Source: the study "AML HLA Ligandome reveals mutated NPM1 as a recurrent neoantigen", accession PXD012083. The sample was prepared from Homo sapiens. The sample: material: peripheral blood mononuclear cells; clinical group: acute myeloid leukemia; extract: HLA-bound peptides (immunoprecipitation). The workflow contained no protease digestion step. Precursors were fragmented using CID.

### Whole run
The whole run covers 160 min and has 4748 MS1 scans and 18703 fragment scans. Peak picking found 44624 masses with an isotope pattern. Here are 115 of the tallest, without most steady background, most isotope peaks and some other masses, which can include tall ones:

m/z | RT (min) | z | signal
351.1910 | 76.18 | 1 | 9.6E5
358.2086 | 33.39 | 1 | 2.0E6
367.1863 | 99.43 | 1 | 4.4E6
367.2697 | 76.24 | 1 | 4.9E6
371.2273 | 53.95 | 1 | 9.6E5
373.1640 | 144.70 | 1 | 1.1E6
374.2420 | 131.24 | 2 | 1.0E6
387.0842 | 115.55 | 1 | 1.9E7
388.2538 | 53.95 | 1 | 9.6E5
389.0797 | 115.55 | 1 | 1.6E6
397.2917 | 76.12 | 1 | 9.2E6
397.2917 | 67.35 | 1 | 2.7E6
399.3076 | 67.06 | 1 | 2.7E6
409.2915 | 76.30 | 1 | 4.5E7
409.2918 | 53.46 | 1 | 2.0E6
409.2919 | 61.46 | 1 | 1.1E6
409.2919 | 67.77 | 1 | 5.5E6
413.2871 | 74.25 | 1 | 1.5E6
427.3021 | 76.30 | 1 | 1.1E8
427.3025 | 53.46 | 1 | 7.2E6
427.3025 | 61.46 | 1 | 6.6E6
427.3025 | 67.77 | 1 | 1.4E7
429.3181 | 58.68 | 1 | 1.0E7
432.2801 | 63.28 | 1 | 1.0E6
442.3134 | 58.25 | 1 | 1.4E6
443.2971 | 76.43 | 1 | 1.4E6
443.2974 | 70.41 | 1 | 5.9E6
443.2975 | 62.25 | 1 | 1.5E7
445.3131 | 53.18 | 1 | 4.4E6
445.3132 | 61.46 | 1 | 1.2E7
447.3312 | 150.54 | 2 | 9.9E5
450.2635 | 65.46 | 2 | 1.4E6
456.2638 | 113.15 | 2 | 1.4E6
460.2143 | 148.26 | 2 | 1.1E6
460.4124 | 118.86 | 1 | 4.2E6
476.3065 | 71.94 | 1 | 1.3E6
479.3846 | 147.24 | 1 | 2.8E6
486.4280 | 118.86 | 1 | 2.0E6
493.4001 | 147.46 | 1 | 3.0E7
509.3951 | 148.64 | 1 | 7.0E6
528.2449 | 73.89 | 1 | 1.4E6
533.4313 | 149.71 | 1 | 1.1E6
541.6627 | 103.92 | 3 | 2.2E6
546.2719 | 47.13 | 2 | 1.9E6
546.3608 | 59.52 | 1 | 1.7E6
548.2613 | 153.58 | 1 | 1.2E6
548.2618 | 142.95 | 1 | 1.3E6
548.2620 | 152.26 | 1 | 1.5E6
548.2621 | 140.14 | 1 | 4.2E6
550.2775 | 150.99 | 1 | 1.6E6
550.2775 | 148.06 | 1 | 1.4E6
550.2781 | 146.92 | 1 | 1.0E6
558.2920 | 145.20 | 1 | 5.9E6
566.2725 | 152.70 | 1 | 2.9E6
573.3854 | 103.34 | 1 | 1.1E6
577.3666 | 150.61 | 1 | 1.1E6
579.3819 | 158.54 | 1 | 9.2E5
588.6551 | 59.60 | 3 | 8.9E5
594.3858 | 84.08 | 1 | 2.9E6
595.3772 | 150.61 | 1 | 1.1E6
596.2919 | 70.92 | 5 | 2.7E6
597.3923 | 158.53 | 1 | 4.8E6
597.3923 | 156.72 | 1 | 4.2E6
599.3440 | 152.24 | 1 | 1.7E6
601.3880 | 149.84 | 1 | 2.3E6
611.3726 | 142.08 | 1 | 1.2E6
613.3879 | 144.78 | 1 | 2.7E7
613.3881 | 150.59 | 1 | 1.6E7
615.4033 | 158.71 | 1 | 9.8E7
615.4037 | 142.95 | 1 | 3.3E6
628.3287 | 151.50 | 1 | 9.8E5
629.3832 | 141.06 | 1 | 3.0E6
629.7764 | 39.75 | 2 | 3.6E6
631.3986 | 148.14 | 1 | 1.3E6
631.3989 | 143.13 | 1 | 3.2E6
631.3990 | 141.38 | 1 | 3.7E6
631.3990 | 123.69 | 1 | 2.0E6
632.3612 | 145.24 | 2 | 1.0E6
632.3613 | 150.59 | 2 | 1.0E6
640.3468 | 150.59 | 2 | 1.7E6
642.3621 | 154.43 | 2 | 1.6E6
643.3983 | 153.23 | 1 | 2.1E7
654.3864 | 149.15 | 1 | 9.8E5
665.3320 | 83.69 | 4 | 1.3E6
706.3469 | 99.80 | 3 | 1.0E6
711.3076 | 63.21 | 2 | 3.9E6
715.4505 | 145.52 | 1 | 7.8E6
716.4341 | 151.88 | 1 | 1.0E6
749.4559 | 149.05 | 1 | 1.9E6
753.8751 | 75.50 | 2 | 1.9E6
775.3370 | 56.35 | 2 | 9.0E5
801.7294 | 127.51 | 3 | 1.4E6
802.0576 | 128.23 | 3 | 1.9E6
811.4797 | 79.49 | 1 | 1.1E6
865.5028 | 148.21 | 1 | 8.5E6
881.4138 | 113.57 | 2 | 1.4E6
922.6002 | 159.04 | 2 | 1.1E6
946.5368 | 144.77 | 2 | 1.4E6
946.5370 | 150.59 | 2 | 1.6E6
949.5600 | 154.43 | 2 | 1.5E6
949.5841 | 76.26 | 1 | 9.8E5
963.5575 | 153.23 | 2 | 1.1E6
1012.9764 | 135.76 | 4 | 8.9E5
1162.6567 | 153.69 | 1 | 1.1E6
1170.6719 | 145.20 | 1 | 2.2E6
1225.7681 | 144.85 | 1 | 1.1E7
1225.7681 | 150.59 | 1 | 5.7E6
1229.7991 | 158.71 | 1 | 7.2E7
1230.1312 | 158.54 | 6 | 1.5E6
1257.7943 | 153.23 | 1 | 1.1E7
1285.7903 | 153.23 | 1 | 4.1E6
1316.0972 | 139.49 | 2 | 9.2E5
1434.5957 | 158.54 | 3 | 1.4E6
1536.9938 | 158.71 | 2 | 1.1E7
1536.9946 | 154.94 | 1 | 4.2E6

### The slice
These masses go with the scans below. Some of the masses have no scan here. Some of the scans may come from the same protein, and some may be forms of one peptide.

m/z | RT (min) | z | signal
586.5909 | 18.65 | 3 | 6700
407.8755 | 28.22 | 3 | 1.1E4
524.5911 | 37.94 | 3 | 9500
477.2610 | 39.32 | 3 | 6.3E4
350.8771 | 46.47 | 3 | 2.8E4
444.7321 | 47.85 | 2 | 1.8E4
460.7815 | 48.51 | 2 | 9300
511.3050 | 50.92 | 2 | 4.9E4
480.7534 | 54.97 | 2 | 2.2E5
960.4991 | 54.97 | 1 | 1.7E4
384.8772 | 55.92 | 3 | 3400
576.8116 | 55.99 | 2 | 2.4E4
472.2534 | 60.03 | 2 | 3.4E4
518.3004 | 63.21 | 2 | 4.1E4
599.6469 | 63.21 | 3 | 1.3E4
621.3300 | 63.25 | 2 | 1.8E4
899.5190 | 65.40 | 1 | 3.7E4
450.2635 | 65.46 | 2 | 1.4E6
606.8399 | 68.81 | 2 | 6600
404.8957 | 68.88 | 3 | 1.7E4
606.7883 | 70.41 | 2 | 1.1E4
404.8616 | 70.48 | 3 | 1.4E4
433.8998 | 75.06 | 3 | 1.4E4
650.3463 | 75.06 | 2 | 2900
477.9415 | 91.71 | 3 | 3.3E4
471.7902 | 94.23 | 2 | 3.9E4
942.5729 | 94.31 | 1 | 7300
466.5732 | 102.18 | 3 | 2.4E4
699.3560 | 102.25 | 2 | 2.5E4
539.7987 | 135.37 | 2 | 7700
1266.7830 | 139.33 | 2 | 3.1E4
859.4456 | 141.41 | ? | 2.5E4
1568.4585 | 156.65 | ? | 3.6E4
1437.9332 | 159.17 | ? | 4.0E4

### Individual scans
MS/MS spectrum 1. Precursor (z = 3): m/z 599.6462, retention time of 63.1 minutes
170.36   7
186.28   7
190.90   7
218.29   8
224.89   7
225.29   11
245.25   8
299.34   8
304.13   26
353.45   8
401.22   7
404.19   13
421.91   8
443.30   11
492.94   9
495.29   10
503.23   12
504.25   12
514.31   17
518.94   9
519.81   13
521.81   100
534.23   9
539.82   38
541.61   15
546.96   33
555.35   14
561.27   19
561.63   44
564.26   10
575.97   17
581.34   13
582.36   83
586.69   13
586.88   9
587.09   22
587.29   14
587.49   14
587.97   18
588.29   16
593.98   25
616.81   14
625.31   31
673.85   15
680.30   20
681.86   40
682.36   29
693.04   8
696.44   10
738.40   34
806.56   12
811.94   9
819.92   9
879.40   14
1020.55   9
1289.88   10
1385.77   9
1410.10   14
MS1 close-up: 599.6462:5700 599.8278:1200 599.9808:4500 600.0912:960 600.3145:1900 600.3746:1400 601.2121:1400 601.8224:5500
Marked peaks:
* 304.13 = b3-H2O
* 404.19 = y3
* 495.29 = b9++
* 504.25 = y8++
* 546.96 = y13+++
* 561.27 = y9++
* 575.97 = y14+++
* 593.98 = p-NH3+++
* 616.81 = y10-NH3++
* 625.31 = y10++
* 680.30 = y5
* 681.86 = y11++
* 738.40 = y12++
* 819.92 = y13++
* 879.40 = y7
Rank 1: ASYLLKNKAQFEDRN [confident, 99%]
Protein: Protein dpy-30 homolog (DPY30, Q9C005)

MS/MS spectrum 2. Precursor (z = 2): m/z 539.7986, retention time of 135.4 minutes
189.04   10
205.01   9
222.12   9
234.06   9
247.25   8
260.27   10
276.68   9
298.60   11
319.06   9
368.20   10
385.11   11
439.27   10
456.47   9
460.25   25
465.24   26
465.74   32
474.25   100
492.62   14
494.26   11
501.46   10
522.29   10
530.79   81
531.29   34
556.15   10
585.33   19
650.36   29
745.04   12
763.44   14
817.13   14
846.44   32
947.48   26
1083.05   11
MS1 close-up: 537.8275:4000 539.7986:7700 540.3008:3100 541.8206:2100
Marked peaks:
* 465.24 = b8-H2O++
* 465.74 = b8-NH3++
* 474.25 = b8++
* 494.26 = y4
* 530.79 = p-H2O++
* 531.29 = p-NH3++
* 585.33 = b5
* 650.36 = y5
* 763.44 = y6
* 846.44 = b7
* 947.48 = b8
Rank 1: DSLLRNFTL [confident, 99%]
Protein: Adenosine deaminase 2 (ADA2, Q9NZK5)

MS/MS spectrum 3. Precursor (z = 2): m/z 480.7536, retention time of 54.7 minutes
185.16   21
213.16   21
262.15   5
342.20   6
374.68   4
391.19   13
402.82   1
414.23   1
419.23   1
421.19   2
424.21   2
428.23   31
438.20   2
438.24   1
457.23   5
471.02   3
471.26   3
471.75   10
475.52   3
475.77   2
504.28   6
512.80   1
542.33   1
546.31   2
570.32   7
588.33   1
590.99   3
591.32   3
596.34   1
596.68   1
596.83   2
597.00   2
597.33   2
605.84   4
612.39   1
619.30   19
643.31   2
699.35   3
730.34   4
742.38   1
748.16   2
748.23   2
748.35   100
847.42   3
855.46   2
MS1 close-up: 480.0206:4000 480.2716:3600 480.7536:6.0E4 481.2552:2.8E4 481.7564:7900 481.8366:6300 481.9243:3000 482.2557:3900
Marked peaks:
* 185.16 = a2
* 213.16 = b2
* 262.15 = y2
* 342.20 = b3
* 374.68 = y6++
* 391.19 = y3
* 419.23 = b7-H2O++
* 424.21 = y7++
* 428.23 = b7++
* 457.23 = b4
* 471.75 = p-H2O++
* 504.28 = y4
* 570.32 = b5
* 619.30 = y5
* 699.35 = b6
* 730.34 = y6-H2O
* 748.35 = y6
* 847.42 = y7
* 855.46 = b7
Rank 1: LVEDLERS [confident, 99%]
Protein: Apoptosis-associated speck-like protein containing a CARD (PYCARD, Q9ULZ3)

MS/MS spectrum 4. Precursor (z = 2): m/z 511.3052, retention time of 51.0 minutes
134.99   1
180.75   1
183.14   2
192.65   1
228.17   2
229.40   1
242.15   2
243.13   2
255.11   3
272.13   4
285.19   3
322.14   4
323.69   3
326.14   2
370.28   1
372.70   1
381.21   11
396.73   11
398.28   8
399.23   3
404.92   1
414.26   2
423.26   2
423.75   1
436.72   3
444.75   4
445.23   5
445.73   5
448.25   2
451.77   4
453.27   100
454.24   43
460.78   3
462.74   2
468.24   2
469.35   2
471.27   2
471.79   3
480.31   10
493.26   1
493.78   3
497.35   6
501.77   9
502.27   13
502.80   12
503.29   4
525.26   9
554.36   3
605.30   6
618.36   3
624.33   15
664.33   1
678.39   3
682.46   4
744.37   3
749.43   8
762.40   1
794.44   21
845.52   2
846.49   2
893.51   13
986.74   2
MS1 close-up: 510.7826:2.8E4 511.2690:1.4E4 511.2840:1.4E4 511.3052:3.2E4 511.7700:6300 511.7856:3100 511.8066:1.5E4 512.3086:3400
Marked peaks:
* 228.17 = b2
* 285.19 = b3
* 322.14 = y3-H2O
* 370.28 = a4
* 398.28 = b4
* 414.26 = b8-H2O++
* 423.26 = b8++
* 448.25 = VGKY internal
* 451.77 = b9++
* 468.24 = y4
* 469.35 = a5
* 480.31 = b5-NH3
* 497.35 = b5
* 502.80 = p-NH3++
* 525.26 = y5
* 554.36 = b6
* 624.33 = y6
* 682.46 = b7
* 794.44 = y8
* 845.52 = b8
* 893.51 = y9
Rank 1: KVGIVGKYGT [confident, 99%]
Protein: Large ribosomal subunit protein eL43 (RPL37A, P61513)

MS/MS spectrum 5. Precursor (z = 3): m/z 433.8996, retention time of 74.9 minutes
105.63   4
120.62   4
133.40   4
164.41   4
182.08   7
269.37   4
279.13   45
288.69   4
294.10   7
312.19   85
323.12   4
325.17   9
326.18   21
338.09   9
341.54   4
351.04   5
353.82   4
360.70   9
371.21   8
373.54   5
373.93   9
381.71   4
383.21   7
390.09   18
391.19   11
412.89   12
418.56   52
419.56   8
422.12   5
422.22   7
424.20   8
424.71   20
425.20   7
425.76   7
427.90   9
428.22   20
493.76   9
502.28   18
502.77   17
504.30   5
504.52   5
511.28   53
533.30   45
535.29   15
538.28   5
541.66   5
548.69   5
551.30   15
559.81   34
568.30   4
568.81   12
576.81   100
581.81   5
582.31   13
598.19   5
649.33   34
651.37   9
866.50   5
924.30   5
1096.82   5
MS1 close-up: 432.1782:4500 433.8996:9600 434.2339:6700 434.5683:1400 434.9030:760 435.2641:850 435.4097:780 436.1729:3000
Marked peaks:
* 182.08 = y1
* 279.13 = y2
* 325.17 = y5++
* 326.18 = b5++
* 371.21 = NKQ internal
* 381.71 = y6++
* 383.21 = b6++
* 427.90 = p-H2O+++
* 428.22 = p-NH3+++
* 502.28 = b8-H2O++
* 502.77 = b8-NH3++
* 504.30 = SRFL internal
* 511.28 = b8++
* 533.30 = y8++
* 535.29 = y4
* 538.28 = b4
* 551.30 = b9-NH3++
* 559.81 = b9++
* 568.30 = y9-NH3++
* 576.81 = y9++
* 649.33 = y5
* 651.37 = b5
Rank 1: FSRFLNKQPY [confident, 99%]
Protein: Lysosomal protective protein (CTSA, P10619)

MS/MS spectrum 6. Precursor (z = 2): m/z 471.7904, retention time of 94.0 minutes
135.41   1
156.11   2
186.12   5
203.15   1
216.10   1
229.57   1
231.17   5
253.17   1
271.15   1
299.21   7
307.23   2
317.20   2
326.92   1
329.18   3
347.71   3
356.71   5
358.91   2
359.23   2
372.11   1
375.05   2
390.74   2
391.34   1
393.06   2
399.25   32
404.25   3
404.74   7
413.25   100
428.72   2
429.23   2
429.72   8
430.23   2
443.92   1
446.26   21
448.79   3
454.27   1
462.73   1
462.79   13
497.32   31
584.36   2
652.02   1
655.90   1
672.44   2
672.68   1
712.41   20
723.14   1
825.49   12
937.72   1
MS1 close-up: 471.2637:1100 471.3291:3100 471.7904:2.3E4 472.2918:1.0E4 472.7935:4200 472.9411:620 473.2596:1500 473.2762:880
Marked peaks:
* 216.10 = SQ internal
* 231.17 = y2
* 271.15 = b2
* 329.18 = ISQ internal
* 347.71 = b6-H2O++
* 356.71 = b6++
* 359.23 = y3
* 404.25 = b7-H2O++
* 404.74 = b7-NH3++
* 413.25 = b7++
* 429.23 = y4-NH3
* 446.26 = y4
* 462.79 = p-H2O++
* 497.32 = b4
* 672.44 = y6
* 712.41 = b6
* 825.49 = b7
Rank 1: NRLISQIV [confident, 98%]
Protein: Tubulin alpha-1B chain (TUBA1B, P68363) (or a close relative)

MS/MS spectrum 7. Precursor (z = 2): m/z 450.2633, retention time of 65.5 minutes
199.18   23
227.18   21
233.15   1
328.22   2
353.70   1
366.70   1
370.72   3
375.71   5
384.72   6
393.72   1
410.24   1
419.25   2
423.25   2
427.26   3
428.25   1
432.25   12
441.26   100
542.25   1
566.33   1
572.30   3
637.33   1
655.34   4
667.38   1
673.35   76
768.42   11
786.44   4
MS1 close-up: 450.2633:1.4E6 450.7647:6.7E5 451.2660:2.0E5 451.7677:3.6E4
Marked peaks:
* 199.18 = a2
* 227.18 = b2
* 233.15 = y2
* 328.22 = b3
* 375.71 = b7-H2O++
* 384.72 = b7++
* 393.72 = y7++
* 441.26 = p-H2O++
* 566.33 = b5
* 572.30 = y5
* 655.34 = y6-H2O
* 667.38 = b6
* 673.35 = y6
* 768.42 = b7
* 786.44 = y7
Rank 1: ILTTHTTL [confident, 99%]
Protein: Tubulin alpha-1B chain (TUBA1B, P68363) (or a close relative)

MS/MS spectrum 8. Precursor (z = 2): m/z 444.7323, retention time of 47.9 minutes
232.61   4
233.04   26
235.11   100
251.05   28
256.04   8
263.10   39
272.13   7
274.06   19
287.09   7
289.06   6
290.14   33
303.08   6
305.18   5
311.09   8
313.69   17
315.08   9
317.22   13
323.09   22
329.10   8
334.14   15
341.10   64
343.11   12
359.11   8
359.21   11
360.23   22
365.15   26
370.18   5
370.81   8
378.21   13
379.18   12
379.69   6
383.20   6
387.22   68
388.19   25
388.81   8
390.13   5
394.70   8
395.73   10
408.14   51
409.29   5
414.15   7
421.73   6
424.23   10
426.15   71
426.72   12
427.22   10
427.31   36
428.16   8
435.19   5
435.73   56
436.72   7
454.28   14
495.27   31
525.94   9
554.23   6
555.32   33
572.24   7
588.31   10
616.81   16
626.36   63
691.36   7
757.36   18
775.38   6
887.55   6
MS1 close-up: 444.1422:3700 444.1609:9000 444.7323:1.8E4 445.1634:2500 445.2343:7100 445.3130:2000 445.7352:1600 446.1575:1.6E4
Marked peaks:
* 235.11 = a2
* 263.10 = b2
* 313.69 = y6++
* 317.22 = y3
* 334.14 = b3
* 370.18 = b7-H2O++
* 378.21 = y7-H2O++
* 379.18 = b7++
* 387.22 = y7++
* 424.23 = THGK internal
* 435.19 = b4
* 435.73 = p-H2O++
* 454.28 = y4
* 555.32 = y5
* 572.24 = b5
* 626.36 = y6
* 757.36 = b7
Rank 1: DFATHGKL [confident, 99%]
Protein: [F-actin]-monooxygenase MICAL1 (MICAL1, Q8TDZ2)

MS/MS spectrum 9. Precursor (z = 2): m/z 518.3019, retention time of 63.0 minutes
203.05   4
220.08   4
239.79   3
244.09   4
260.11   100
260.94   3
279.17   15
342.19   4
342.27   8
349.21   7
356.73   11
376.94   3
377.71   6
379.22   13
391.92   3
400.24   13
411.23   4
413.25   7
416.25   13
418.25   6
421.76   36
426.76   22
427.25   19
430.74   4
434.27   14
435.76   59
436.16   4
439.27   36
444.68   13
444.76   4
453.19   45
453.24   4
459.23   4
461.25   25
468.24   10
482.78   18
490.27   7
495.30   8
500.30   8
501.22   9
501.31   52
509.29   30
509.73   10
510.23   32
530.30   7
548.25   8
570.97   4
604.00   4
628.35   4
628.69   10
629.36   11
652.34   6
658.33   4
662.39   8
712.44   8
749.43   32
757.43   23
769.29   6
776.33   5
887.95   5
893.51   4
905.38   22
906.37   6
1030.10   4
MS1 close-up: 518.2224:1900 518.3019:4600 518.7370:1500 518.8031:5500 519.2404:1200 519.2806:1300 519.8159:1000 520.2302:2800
Marked peaks:
* 279.17 = y2
* 379.22 = b7++
* 426.76 = b8-H2O++
* 427.25 = b8-NH3++
* 430.74 = y7-NH3++
* 435.76 = b8++
* 439.27 = y7++
* 482.78 = y8++
* 509.29 = p-H2O++
* 530.30 = b5
* 629.36 = b6
* 662.39 = y5
* 749.43 = y6
* 757.43 = b7
Rank 1: ASKSRVQLF [confident, 99%]
Protein: Deoxynucleoside triphosphate triphosphohydrolase SAMHD1 (SAMHD1, Q9Y3Z3)

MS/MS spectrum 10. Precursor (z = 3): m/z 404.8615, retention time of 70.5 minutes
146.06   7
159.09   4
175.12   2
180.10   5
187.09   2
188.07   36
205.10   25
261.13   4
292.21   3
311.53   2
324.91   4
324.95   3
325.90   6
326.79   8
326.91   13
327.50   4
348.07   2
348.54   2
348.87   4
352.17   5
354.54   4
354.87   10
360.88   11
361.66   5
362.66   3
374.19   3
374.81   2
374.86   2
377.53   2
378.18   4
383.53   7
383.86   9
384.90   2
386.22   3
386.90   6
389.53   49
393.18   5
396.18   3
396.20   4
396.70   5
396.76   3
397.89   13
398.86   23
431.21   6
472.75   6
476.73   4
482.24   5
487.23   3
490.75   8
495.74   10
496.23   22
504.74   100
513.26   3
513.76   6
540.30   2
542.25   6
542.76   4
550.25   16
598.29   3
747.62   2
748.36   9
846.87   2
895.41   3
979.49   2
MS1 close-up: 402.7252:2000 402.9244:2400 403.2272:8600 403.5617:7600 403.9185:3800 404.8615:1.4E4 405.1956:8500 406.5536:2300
Marked peaks:
* 159.09 = imm(W)
* 187.09 = y1-H2O
* 205.10 = y1
* 261.13 = b2
* 352.17 = y2
* 374.19 = b6++
* 383.53 = p-CH4SO+++
* 398.86 = p-H2O+++
* 431.21 = b7++
* 476.73 = y7++
* 487.23 = b4-NH3
* 495.74 = b8-H2O++
* 496.23 = b8-NH3++
* 504.74 = b8++
* 550.25 = y8++
Rank 1: IM(+15.99)KDKDNFW [confident, 99%]
Protein: Actin-related protein 2 (ACTR2, P61160)

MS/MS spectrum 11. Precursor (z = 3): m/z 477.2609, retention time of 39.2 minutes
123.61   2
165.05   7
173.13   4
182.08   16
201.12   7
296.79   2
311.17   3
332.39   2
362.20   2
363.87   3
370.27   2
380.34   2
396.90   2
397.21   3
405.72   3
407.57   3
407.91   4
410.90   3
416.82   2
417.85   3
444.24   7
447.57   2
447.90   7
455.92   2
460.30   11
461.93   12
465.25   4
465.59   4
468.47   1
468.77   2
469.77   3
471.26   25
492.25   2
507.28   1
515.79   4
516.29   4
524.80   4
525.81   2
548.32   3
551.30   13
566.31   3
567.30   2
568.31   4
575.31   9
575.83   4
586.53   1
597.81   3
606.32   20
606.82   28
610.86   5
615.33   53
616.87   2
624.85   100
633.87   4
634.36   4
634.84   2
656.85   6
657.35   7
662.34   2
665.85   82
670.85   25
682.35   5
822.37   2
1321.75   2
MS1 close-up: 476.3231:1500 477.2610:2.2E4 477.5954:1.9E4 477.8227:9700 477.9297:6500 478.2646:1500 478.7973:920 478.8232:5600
Marked peaks:
* 173.13 = a2
* 182.08 = y1
* 201.12 = b2
* 311.17 = b3-H2O
* 397.21 = y7-NH3++
* 405.72 = y7++
* 444.24 = y11+++
* 469.77 = y8++
* 471.26 = p-H2O+++
* 492.25 = b4
* 515.79 = b9-H2O++
* 516.29 = b9-NH3++
* 524.80 = b9++
* 548.32 = QYKK internal
* 551.30 = y9++
* 568.31 = b10++
* 606.32 = y10-H2O++
* 606.82 = y10-NH3++
* 615.33 = y10++
* 624.85 = b11++
* 656.85 = y11-H2O++
* 657.35 = y11-NH3++
* 665.85 = y11++
* 682.35 = y6
Rank 1: VTQYKKGKDSLY [confident, 99%]
Protein: Large ribosomal subunit protein eL42 (RPL36A, P83881) (or a close relative)

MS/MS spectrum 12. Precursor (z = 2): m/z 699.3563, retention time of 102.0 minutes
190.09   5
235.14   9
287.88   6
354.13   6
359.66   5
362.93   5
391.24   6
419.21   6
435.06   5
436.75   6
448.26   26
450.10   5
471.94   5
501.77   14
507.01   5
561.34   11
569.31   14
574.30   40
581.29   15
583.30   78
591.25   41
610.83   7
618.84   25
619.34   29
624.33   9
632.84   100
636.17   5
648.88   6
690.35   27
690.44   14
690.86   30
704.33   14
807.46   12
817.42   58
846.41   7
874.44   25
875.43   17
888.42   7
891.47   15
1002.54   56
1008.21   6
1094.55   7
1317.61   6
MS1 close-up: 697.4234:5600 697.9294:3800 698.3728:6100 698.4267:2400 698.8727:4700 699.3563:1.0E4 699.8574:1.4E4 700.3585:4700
Marked peaks:
* 391.24 = KYV internal
* 419.21 = b3
* 448.26 = GKYV internal
* 501.77 = b9++
* 574.30 = b10-H2O++
* 581.29 = y5
* 583.30 = b10++
* 591.25 = b5
* 624.33 = b11-NH3++
* 632.84 = b11++
* 690.35 = p-H2O++
* 690.86 = p-NH3++
* 704.33 = b6
* 807.46 = y7
* 817.42 = b7
* 874.44 = b8
* 1002.54 = b9
* 1094.55 = y10
Rank 1: FRDGDILGKYVD [confident, 99%]
Protein: 10 kDa heat shock protein, mitochondrial (HSPE1, P61604)

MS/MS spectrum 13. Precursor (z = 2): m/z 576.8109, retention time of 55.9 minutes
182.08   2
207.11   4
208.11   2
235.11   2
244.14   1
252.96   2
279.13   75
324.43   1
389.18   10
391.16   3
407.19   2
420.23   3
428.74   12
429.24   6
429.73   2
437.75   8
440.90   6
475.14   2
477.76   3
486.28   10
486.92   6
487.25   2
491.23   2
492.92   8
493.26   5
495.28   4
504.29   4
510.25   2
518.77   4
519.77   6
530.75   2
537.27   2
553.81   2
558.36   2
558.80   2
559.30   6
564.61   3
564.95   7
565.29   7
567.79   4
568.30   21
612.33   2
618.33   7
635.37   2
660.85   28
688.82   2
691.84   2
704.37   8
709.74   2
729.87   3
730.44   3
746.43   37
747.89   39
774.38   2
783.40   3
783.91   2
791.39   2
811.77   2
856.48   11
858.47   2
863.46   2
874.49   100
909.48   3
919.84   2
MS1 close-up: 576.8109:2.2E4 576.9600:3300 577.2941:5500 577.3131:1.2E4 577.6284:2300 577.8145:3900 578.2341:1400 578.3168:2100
Against scan 5, this peptide measures about 147.07 Da lighter. Recurring here: scan 5's y2. Moved by the same mass, divided by the ion's charge: scan 5's b5 to 504.29 (b4 here), b8++ to 437.75 (b7++ here), b9++ to 486.28 (b8++ here).
Marked peaks:
* 244.14 = b2
* 279.13 = y2
* 389.18 = y3-H2O
* 407.19 = y3
* 428.74 = b7-H2O++
* 429.24 = b7-NH3++
* 437.75 = b7++
* 477.76 = b8-NH3++
* 486.28 = b8++
* 504.29 = b4
* 568.30 = p-NH3++
* 618.33 = b5
* 746.43 = b6
* 856.48 = b7-H2O
* 874.49 = b7
* 909.48 = y7
Rank 1: SRFLNKQPY [confident, 99%]
Protein: Lysosomal protective protein (CTSA, P10619)

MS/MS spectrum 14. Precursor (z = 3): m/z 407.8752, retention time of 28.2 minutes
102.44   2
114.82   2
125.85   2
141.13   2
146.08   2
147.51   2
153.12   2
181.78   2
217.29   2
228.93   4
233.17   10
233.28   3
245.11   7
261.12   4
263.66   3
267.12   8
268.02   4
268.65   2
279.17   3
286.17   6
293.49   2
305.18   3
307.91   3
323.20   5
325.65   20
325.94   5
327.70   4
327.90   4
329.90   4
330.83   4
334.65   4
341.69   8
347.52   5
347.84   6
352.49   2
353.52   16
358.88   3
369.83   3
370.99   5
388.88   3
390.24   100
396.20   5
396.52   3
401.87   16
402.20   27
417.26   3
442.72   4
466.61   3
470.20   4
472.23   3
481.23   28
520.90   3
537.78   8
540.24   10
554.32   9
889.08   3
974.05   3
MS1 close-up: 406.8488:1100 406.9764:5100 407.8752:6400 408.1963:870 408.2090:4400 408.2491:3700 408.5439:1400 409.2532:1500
Marked peaks:
* 233.17 = a2
* 325.65 = y5-H2O++
* 334.65 = y5++
* 341.69 = b5++
* 401.87 = p-H2O+++
* 402.20 = p-NH3+++
* 417.26 = b3
* 442.72 = b7++
* 472.23 = y7-H2O++
* 481.23 = y7++
* 537.78 = y8++
* 540.24 = y4
* 554.32 = b4
Rank 1: FIRHQSDRY [confident, 99%]
Protein: Large ribosomal subunit protein eL32 (RPL32, P62910)

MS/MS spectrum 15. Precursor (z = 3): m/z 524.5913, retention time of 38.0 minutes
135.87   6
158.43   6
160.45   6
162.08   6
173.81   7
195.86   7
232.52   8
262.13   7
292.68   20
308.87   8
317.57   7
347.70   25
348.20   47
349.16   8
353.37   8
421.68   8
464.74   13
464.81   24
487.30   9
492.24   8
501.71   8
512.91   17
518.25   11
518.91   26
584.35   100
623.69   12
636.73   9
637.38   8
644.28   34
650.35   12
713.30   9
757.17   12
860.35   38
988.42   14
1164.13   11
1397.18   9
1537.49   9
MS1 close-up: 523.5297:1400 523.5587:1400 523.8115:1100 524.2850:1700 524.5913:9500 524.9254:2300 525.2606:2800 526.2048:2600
Marked peaks:
* 292.68 = y5++
* 347.70 = y6-H2O++
* 348.20 = y6-NH3++
* 421.68 = b7-H2O++
* 464.74 = y8++
* 487.30 = y4
* 518.91 = p-NH3+++
* 584.35 = y5
* 644.28 = b5
* 713.30 = b6-H2O
* 860.35 = b7
* 988.42 = b8
Rank 1: (+42.01)-MQRADSEQPSKRP [fairly confident, 90%]
Protein: Deoxynucleoside triphosphate triphosphohydrolase SAMHD1 (SAMHD1, Q9Y3Z3)

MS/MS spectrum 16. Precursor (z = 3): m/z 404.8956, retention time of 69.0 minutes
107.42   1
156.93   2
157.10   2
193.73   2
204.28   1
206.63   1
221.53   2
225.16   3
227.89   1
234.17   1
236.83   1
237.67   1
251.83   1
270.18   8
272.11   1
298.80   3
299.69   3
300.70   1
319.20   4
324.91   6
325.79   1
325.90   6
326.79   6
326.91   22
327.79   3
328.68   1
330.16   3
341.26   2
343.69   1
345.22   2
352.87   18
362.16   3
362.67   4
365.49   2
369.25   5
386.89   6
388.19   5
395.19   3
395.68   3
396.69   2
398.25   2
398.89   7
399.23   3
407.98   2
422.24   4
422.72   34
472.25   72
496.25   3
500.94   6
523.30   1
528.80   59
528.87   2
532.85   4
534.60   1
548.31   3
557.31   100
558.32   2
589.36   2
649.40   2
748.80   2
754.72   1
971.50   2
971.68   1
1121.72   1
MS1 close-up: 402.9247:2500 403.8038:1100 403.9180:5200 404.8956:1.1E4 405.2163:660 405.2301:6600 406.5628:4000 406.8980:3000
Marked peaks:
* 157.10 = b2
* 270.18 = b3
* 330.16 = y5++
* 341.26 = a4
* 352.87 = y9+++
* 369.25 = b4
* 398.89 = p-H2O+++
* 422.72 = y7++
* 472.25 = y8++
* 496.25 = y4
* 528.80 = y9++
* 548.31 = y10-H2O++
* 557.31 = y10++
Rank 1: VGIVGKYGTRY [confident, 99%]
Protein: Large ribosomal subunit protein eL43 (RPL37A, P61513)

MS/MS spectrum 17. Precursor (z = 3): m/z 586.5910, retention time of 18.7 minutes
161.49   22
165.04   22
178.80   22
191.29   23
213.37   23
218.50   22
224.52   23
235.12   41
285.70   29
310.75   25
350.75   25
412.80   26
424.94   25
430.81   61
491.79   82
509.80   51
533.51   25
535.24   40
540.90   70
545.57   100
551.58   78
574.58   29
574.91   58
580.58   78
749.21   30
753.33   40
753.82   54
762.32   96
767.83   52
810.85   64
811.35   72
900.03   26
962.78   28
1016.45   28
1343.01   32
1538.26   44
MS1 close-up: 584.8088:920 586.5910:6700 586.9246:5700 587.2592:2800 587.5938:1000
Marked peaks: none
Rank 1: no reliable match

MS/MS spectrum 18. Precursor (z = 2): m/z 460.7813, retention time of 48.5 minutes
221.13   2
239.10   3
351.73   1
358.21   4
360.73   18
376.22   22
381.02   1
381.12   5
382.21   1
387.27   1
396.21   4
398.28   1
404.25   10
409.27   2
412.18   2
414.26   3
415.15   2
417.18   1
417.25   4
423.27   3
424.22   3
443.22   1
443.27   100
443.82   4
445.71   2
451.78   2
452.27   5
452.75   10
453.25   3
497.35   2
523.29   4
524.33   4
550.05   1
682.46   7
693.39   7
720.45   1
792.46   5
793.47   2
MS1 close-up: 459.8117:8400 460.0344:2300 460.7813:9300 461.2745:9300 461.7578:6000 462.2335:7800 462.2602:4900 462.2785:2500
Compared with scan 4, the neutral mass is about 101.05 Da lighter. Shared peaks include scan 4's b4, b5, b7 and b8++. Shifted by that mass: scan 4's y5 to 424.22 (y4 here), y6 to 523.29 (y5 here), y8 to 693.39 (y7 here), y9 to 792.46 (y8 here).
Marked peaks:
* 239.10 = y2
* 398.28 = b4
* 414.26 = b8-H2O++
* 423.27 = b8++
* 424.22 = y4
* 451.78 = p-H2O++
* 452.27 = p-NH3++
* 497.35 = b5
* 523.29 = y5
* 682.46 = b7
* 693.39 = y7
* 792.46 = y8
Rank 1: KVGIVGKYG [confident, 99%]
Protein: Large ribosomal subunit protein eL43 (RPL37A, P61513)

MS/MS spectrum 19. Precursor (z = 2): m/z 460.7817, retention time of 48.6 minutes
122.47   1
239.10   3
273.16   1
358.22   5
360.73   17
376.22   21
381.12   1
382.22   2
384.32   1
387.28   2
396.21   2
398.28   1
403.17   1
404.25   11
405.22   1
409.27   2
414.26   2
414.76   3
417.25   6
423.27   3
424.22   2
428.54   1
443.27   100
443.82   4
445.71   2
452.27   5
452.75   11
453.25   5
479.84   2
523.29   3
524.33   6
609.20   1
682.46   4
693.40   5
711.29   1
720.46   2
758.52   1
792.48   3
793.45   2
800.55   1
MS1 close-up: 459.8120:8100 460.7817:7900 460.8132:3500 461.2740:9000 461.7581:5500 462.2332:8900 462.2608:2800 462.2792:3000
The same precursor as scan 18 and at about the same time. Shared peaks include that scan's b4, b7, b8++, y2, y4, y5, y7 and y8.
Marked peaks:
* 239.10 = y2
* 398.28 = b4
* 414.26 = b8-H2O++
* 423.27 = b8++
* 424.22 = y4
* 452.27 = p-NH3++
* 523.29 = y5
* 682.46 = b7
* 693.40 = y7
* 792.48 = y8
Rank 1: KVGIVGKYG [fairly confident, 90%]
Protein: Large ribosomal subunit protein eL43 (RPL37A, P61513)

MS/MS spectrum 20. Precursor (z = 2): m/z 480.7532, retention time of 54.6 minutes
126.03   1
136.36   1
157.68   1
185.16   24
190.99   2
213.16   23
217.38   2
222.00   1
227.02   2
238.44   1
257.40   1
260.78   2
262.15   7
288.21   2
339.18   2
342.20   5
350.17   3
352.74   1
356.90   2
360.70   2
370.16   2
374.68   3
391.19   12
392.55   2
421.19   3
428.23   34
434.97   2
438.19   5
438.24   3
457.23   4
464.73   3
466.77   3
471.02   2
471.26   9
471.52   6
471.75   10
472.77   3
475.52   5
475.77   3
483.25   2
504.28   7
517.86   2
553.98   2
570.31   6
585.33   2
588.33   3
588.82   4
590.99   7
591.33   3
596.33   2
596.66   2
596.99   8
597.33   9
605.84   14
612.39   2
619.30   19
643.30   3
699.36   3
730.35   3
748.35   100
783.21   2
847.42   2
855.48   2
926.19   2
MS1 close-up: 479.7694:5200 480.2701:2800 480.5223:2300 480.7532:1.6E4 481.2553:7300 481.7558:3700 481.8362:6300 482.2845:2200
The same precursor as scan 3 and at about the same time. Shared peaks include that scan's b7++, y2, y3, y4, y5, y6, y6++ and y7.
Marked peaks:
* 185.16 = a2
* 213.16 = b2
* 262.15 = y2
* 342.20 = b3
* 374.68 = y6++
* 391.19 = y3
* 428.23 = b7++
* 457.23 = b4
* 471.75 = p-H2O++
* 504.28 = y4
* 570.31 = b5
* 619.30 = y5
* 699.36 = b6
* 748.35 = y6
* 847.42 = y7
Rank 1: LVEDLERS [confident, 98%]
Protein: Apoptosis-associated speck-like protein containing a CARD (PYCARD, Q9ULZ3)

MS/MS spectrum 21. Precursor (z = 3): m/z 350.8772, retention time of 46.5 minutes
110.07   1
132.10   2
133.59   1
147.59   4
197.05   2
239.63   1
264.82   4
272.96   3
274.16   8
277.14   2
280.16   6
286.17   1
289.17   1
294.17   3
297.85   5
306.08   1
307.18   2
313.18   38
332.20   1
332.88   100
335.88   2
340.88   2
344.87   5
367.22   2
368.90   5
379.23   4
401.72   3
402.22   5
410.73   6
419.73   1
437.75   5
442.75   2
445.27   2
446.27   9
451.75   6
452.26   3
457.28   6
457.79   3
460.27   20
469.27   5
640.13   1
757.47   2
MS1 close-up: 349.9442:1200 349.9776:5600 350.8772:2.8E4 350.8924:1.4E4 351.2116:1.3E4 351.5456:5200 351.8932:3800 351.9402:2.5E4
Marked peaks:
* 110.07 = imm(H)
* 132.10 = y1
* 147.59 = b2++
* 239.63 = b4++
* 277.14 = b2-NH3
* 280.16 = b5-H2O++
* 289.17 = b5++
* 294.17 = b2
* 344.87 = p-H2O+++
* 367.22 = b6++
* 379.23 = y7++
* 401.72 = b7-H2O++
* 402.22 = b7-NH3++
* 410.73 = b7++
* 451.75 = b8-NH3++
* 457.28 = y8++
* 460.27 = b8++
* 757.47 = y7
Rank 1: HRPSVRSVL [confident, 99%]
Protein: Zinc finger MIZ domain-containing protein 1 (ZMIZ1, Q9ULJ6) (or a close relative)

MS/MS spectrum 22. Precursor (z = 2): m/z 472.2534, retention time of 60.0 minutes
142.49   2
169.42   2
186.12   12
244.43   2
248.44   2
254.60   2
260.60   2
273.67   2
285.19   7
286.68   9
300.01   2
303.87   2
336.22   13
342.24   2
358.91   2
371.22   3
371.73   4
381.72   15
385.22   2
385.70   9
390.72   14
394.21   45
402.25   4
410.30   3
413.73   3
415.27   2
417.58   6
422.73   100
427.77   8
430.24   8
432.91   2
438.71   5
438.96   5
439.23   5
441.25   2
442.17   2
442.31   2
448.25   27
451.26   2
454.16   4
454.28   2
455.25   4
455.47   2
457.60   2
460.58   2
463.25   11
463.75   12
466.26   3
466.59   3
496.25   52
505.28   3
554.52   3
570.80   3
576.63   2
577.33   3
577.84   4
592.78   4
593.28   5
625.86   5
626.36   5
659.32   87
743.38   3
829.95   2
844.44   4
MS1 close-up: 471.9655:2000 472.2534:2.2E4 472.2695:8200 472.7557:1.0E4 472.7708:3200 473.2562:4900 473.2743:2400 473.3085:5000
Marked peaks:
* 186.12 = GK internal
* 285.19 = b3
* 381.72 = b7++
* 385.70 = y6-NH3++
* 394.21 = y6++
* 430.24 = b4-H2O
* 439.23 = y3
* 448.25 = b4
* 463.25 = p-H2O++
* 463.75 = p-H2O++ 13C
* 496.25 = y4
* 505.28 = b5
* 659.32 = y5
* 844.44 = y7
Rank 1: VGKYGTRY [confident, 99%]
Protein: Large ribosomal subunit protein eL43 (RPL37A, P61513)

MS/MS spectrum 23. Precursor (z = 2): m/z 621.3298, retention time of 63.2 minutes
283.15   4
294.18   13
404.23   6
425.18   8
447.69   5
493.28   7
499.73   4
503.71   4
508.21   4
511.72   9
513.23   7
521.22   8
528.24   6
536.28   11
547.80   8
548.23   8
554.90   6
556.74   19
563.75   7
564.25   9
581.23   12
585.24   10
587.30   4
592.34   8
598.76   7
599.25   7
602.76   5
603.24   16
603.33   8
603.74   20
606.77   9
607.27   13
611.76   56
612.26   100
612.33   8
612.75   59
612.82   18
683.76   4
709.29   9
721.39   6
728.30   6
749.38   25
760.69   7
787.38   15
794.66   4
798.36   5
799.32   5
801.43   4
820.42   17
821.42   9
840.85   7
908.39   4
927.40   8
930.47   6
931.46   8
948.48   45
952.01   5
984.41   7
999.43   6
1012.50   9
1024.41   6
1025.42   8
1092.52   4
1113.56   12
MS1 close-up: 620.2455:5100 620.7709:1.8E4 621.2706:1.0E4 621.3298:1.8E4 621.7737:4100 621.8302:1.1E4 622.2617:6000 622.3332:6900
Marked peaks:
* 294.18 = y2
* 493.28 = y4
* 592.34 = y5
* 612.33 = p-H2O++
* 612.82 = p-NH3++
* 721.39 = y6
* 749.38 = b6
* 820.42 = b7
* 930.47 = b8-H2O
* 931.46 = b8-NH3
* 948.48 = b8
* 1012.50 = y8
* 1113.56 = y9
Rank 1: KTYQEVAQKF [confident, 99%]
Protein: Adenosine deaminase 2 (ADA2, Q9NZK5)

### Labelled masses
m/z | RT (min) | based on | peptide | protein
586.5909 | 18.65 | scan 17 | no label | -
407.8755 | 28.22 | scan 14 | FIRHQSDRY | RPL32
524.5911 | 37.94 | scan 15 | (+42.01)-MQRADSEQPSKRP | SAMHD1
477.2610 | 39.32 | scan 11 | VTQYKKGKDSLY | RPL36A (or a close relative)
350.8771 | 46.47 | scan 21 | HRPSVRSVL | ZMIZ1 (or a close relative)
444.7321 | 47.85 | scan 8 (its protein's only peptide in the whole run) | DFATHGKL | MICAL1 (rests on one peptide)
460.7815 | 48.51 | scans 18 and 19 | KVGIVGKYG | RPL37A
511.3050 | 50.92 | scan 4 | KVGIVGKYGT | RPL37A
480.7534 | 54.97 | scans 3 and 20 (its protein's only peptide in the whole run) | LVEDLERS | PYCARD (rests on one peptide)
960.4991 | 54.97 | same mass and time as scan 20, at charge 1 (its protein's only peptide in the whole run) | LVEDLERS | PYCARD (rests on one peptide)
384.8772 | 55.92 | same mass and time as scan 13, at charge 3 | SRFLNKQPY | CTSA
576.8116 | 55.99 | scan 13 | SRFLNKQPY | CTSA
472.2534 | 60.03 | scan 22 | VGKYGTRY | RPL37A
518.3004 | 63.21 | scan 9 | ASKSRVQLF | SAMHD1
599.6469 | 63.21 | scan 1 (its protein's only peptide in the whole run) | ASYLLKNKAQFEDRN | DPY30 (rests on one peptide)
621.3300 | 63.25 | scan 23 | KTYQEVAQKF | ADA2
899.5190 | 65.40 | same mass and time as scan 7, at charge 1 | ILTTHTTL | TUBA1B (or a close relative)
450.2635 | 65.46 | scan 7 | ILTTHTTL | TUBA1B (or a close relative)
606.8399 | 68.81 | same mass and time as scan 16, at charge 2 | VGIVGKYGTRY | RPL37A
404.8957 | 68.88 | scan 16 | VGIVGKYGTRY | RPL37A
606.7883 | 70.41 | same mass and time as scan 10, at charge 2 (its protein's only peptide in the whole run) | IM(+15.99)KDKDNFW | ACTR2 (rests on one peptide)
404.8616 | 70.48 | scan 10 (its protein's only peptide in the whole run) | IM(+15.99)KDKDNFW | ACTR2 (rests on one peptide)
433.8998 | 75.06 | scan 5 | FSRFLNKQPY | CTSA
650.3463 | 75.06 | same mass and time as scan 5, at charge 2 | FSRFLNKQPY | CTSA
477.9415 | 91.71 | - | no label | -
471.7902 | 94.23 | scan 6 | NRLISQIV | TUBA1B (or a close relative)
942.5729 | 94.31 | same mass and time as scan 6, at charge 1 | NRLISQIV | TUBA1B (or a close relative)
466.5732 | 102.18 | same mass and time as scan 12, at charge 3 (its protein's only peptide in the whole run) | FRDGDILGKYVD | HSPE1 (rests on one peptide)
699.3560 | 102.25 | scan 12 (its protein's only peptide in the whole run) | FRDGDILGKYVD | HSPE1 (rests on one peptide)
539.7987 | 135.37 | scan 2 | DSLLRNFTL | ADA2
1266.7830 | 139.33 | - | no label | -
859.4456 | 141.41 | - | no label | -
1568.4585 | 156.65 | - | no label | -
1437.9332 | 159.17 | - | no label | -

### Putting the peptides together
- Scans 2 and 23: 2 peptides of Adenosine deaminase 2 (ADA2, Q9NZK5). These scans cover residues 180-188 and 267-276 of its 511 residues.
- Scans 4, 16, 18, 19 and 22: 4 peptides of Large ribosomal subunit protein eL43 (RPL37A, P61513). These scans cover residues 7-18 of its 92 residues.
- Scans 5 and 13: 2 peptides of Lysosomal protective protein (CTSA, P10619). These scans cover residues 471-480 of its 480 residues.
- Scans 6 and 7: 2 peptides of Tubulin alpha-1B chain (TUBA1B, P68363). These scans cover residues 188-195 and 228-235 of its 451 residues. Each could also come from a close relative.
- Scans 9 and 15: 2 peptides of Deoxynucleoside triphosphate triphosphohydrolase SAMHD1 (SAMHD1, Q9Y3Z3). These scans cover residues 1-13 and 613-621 of its 626 residues.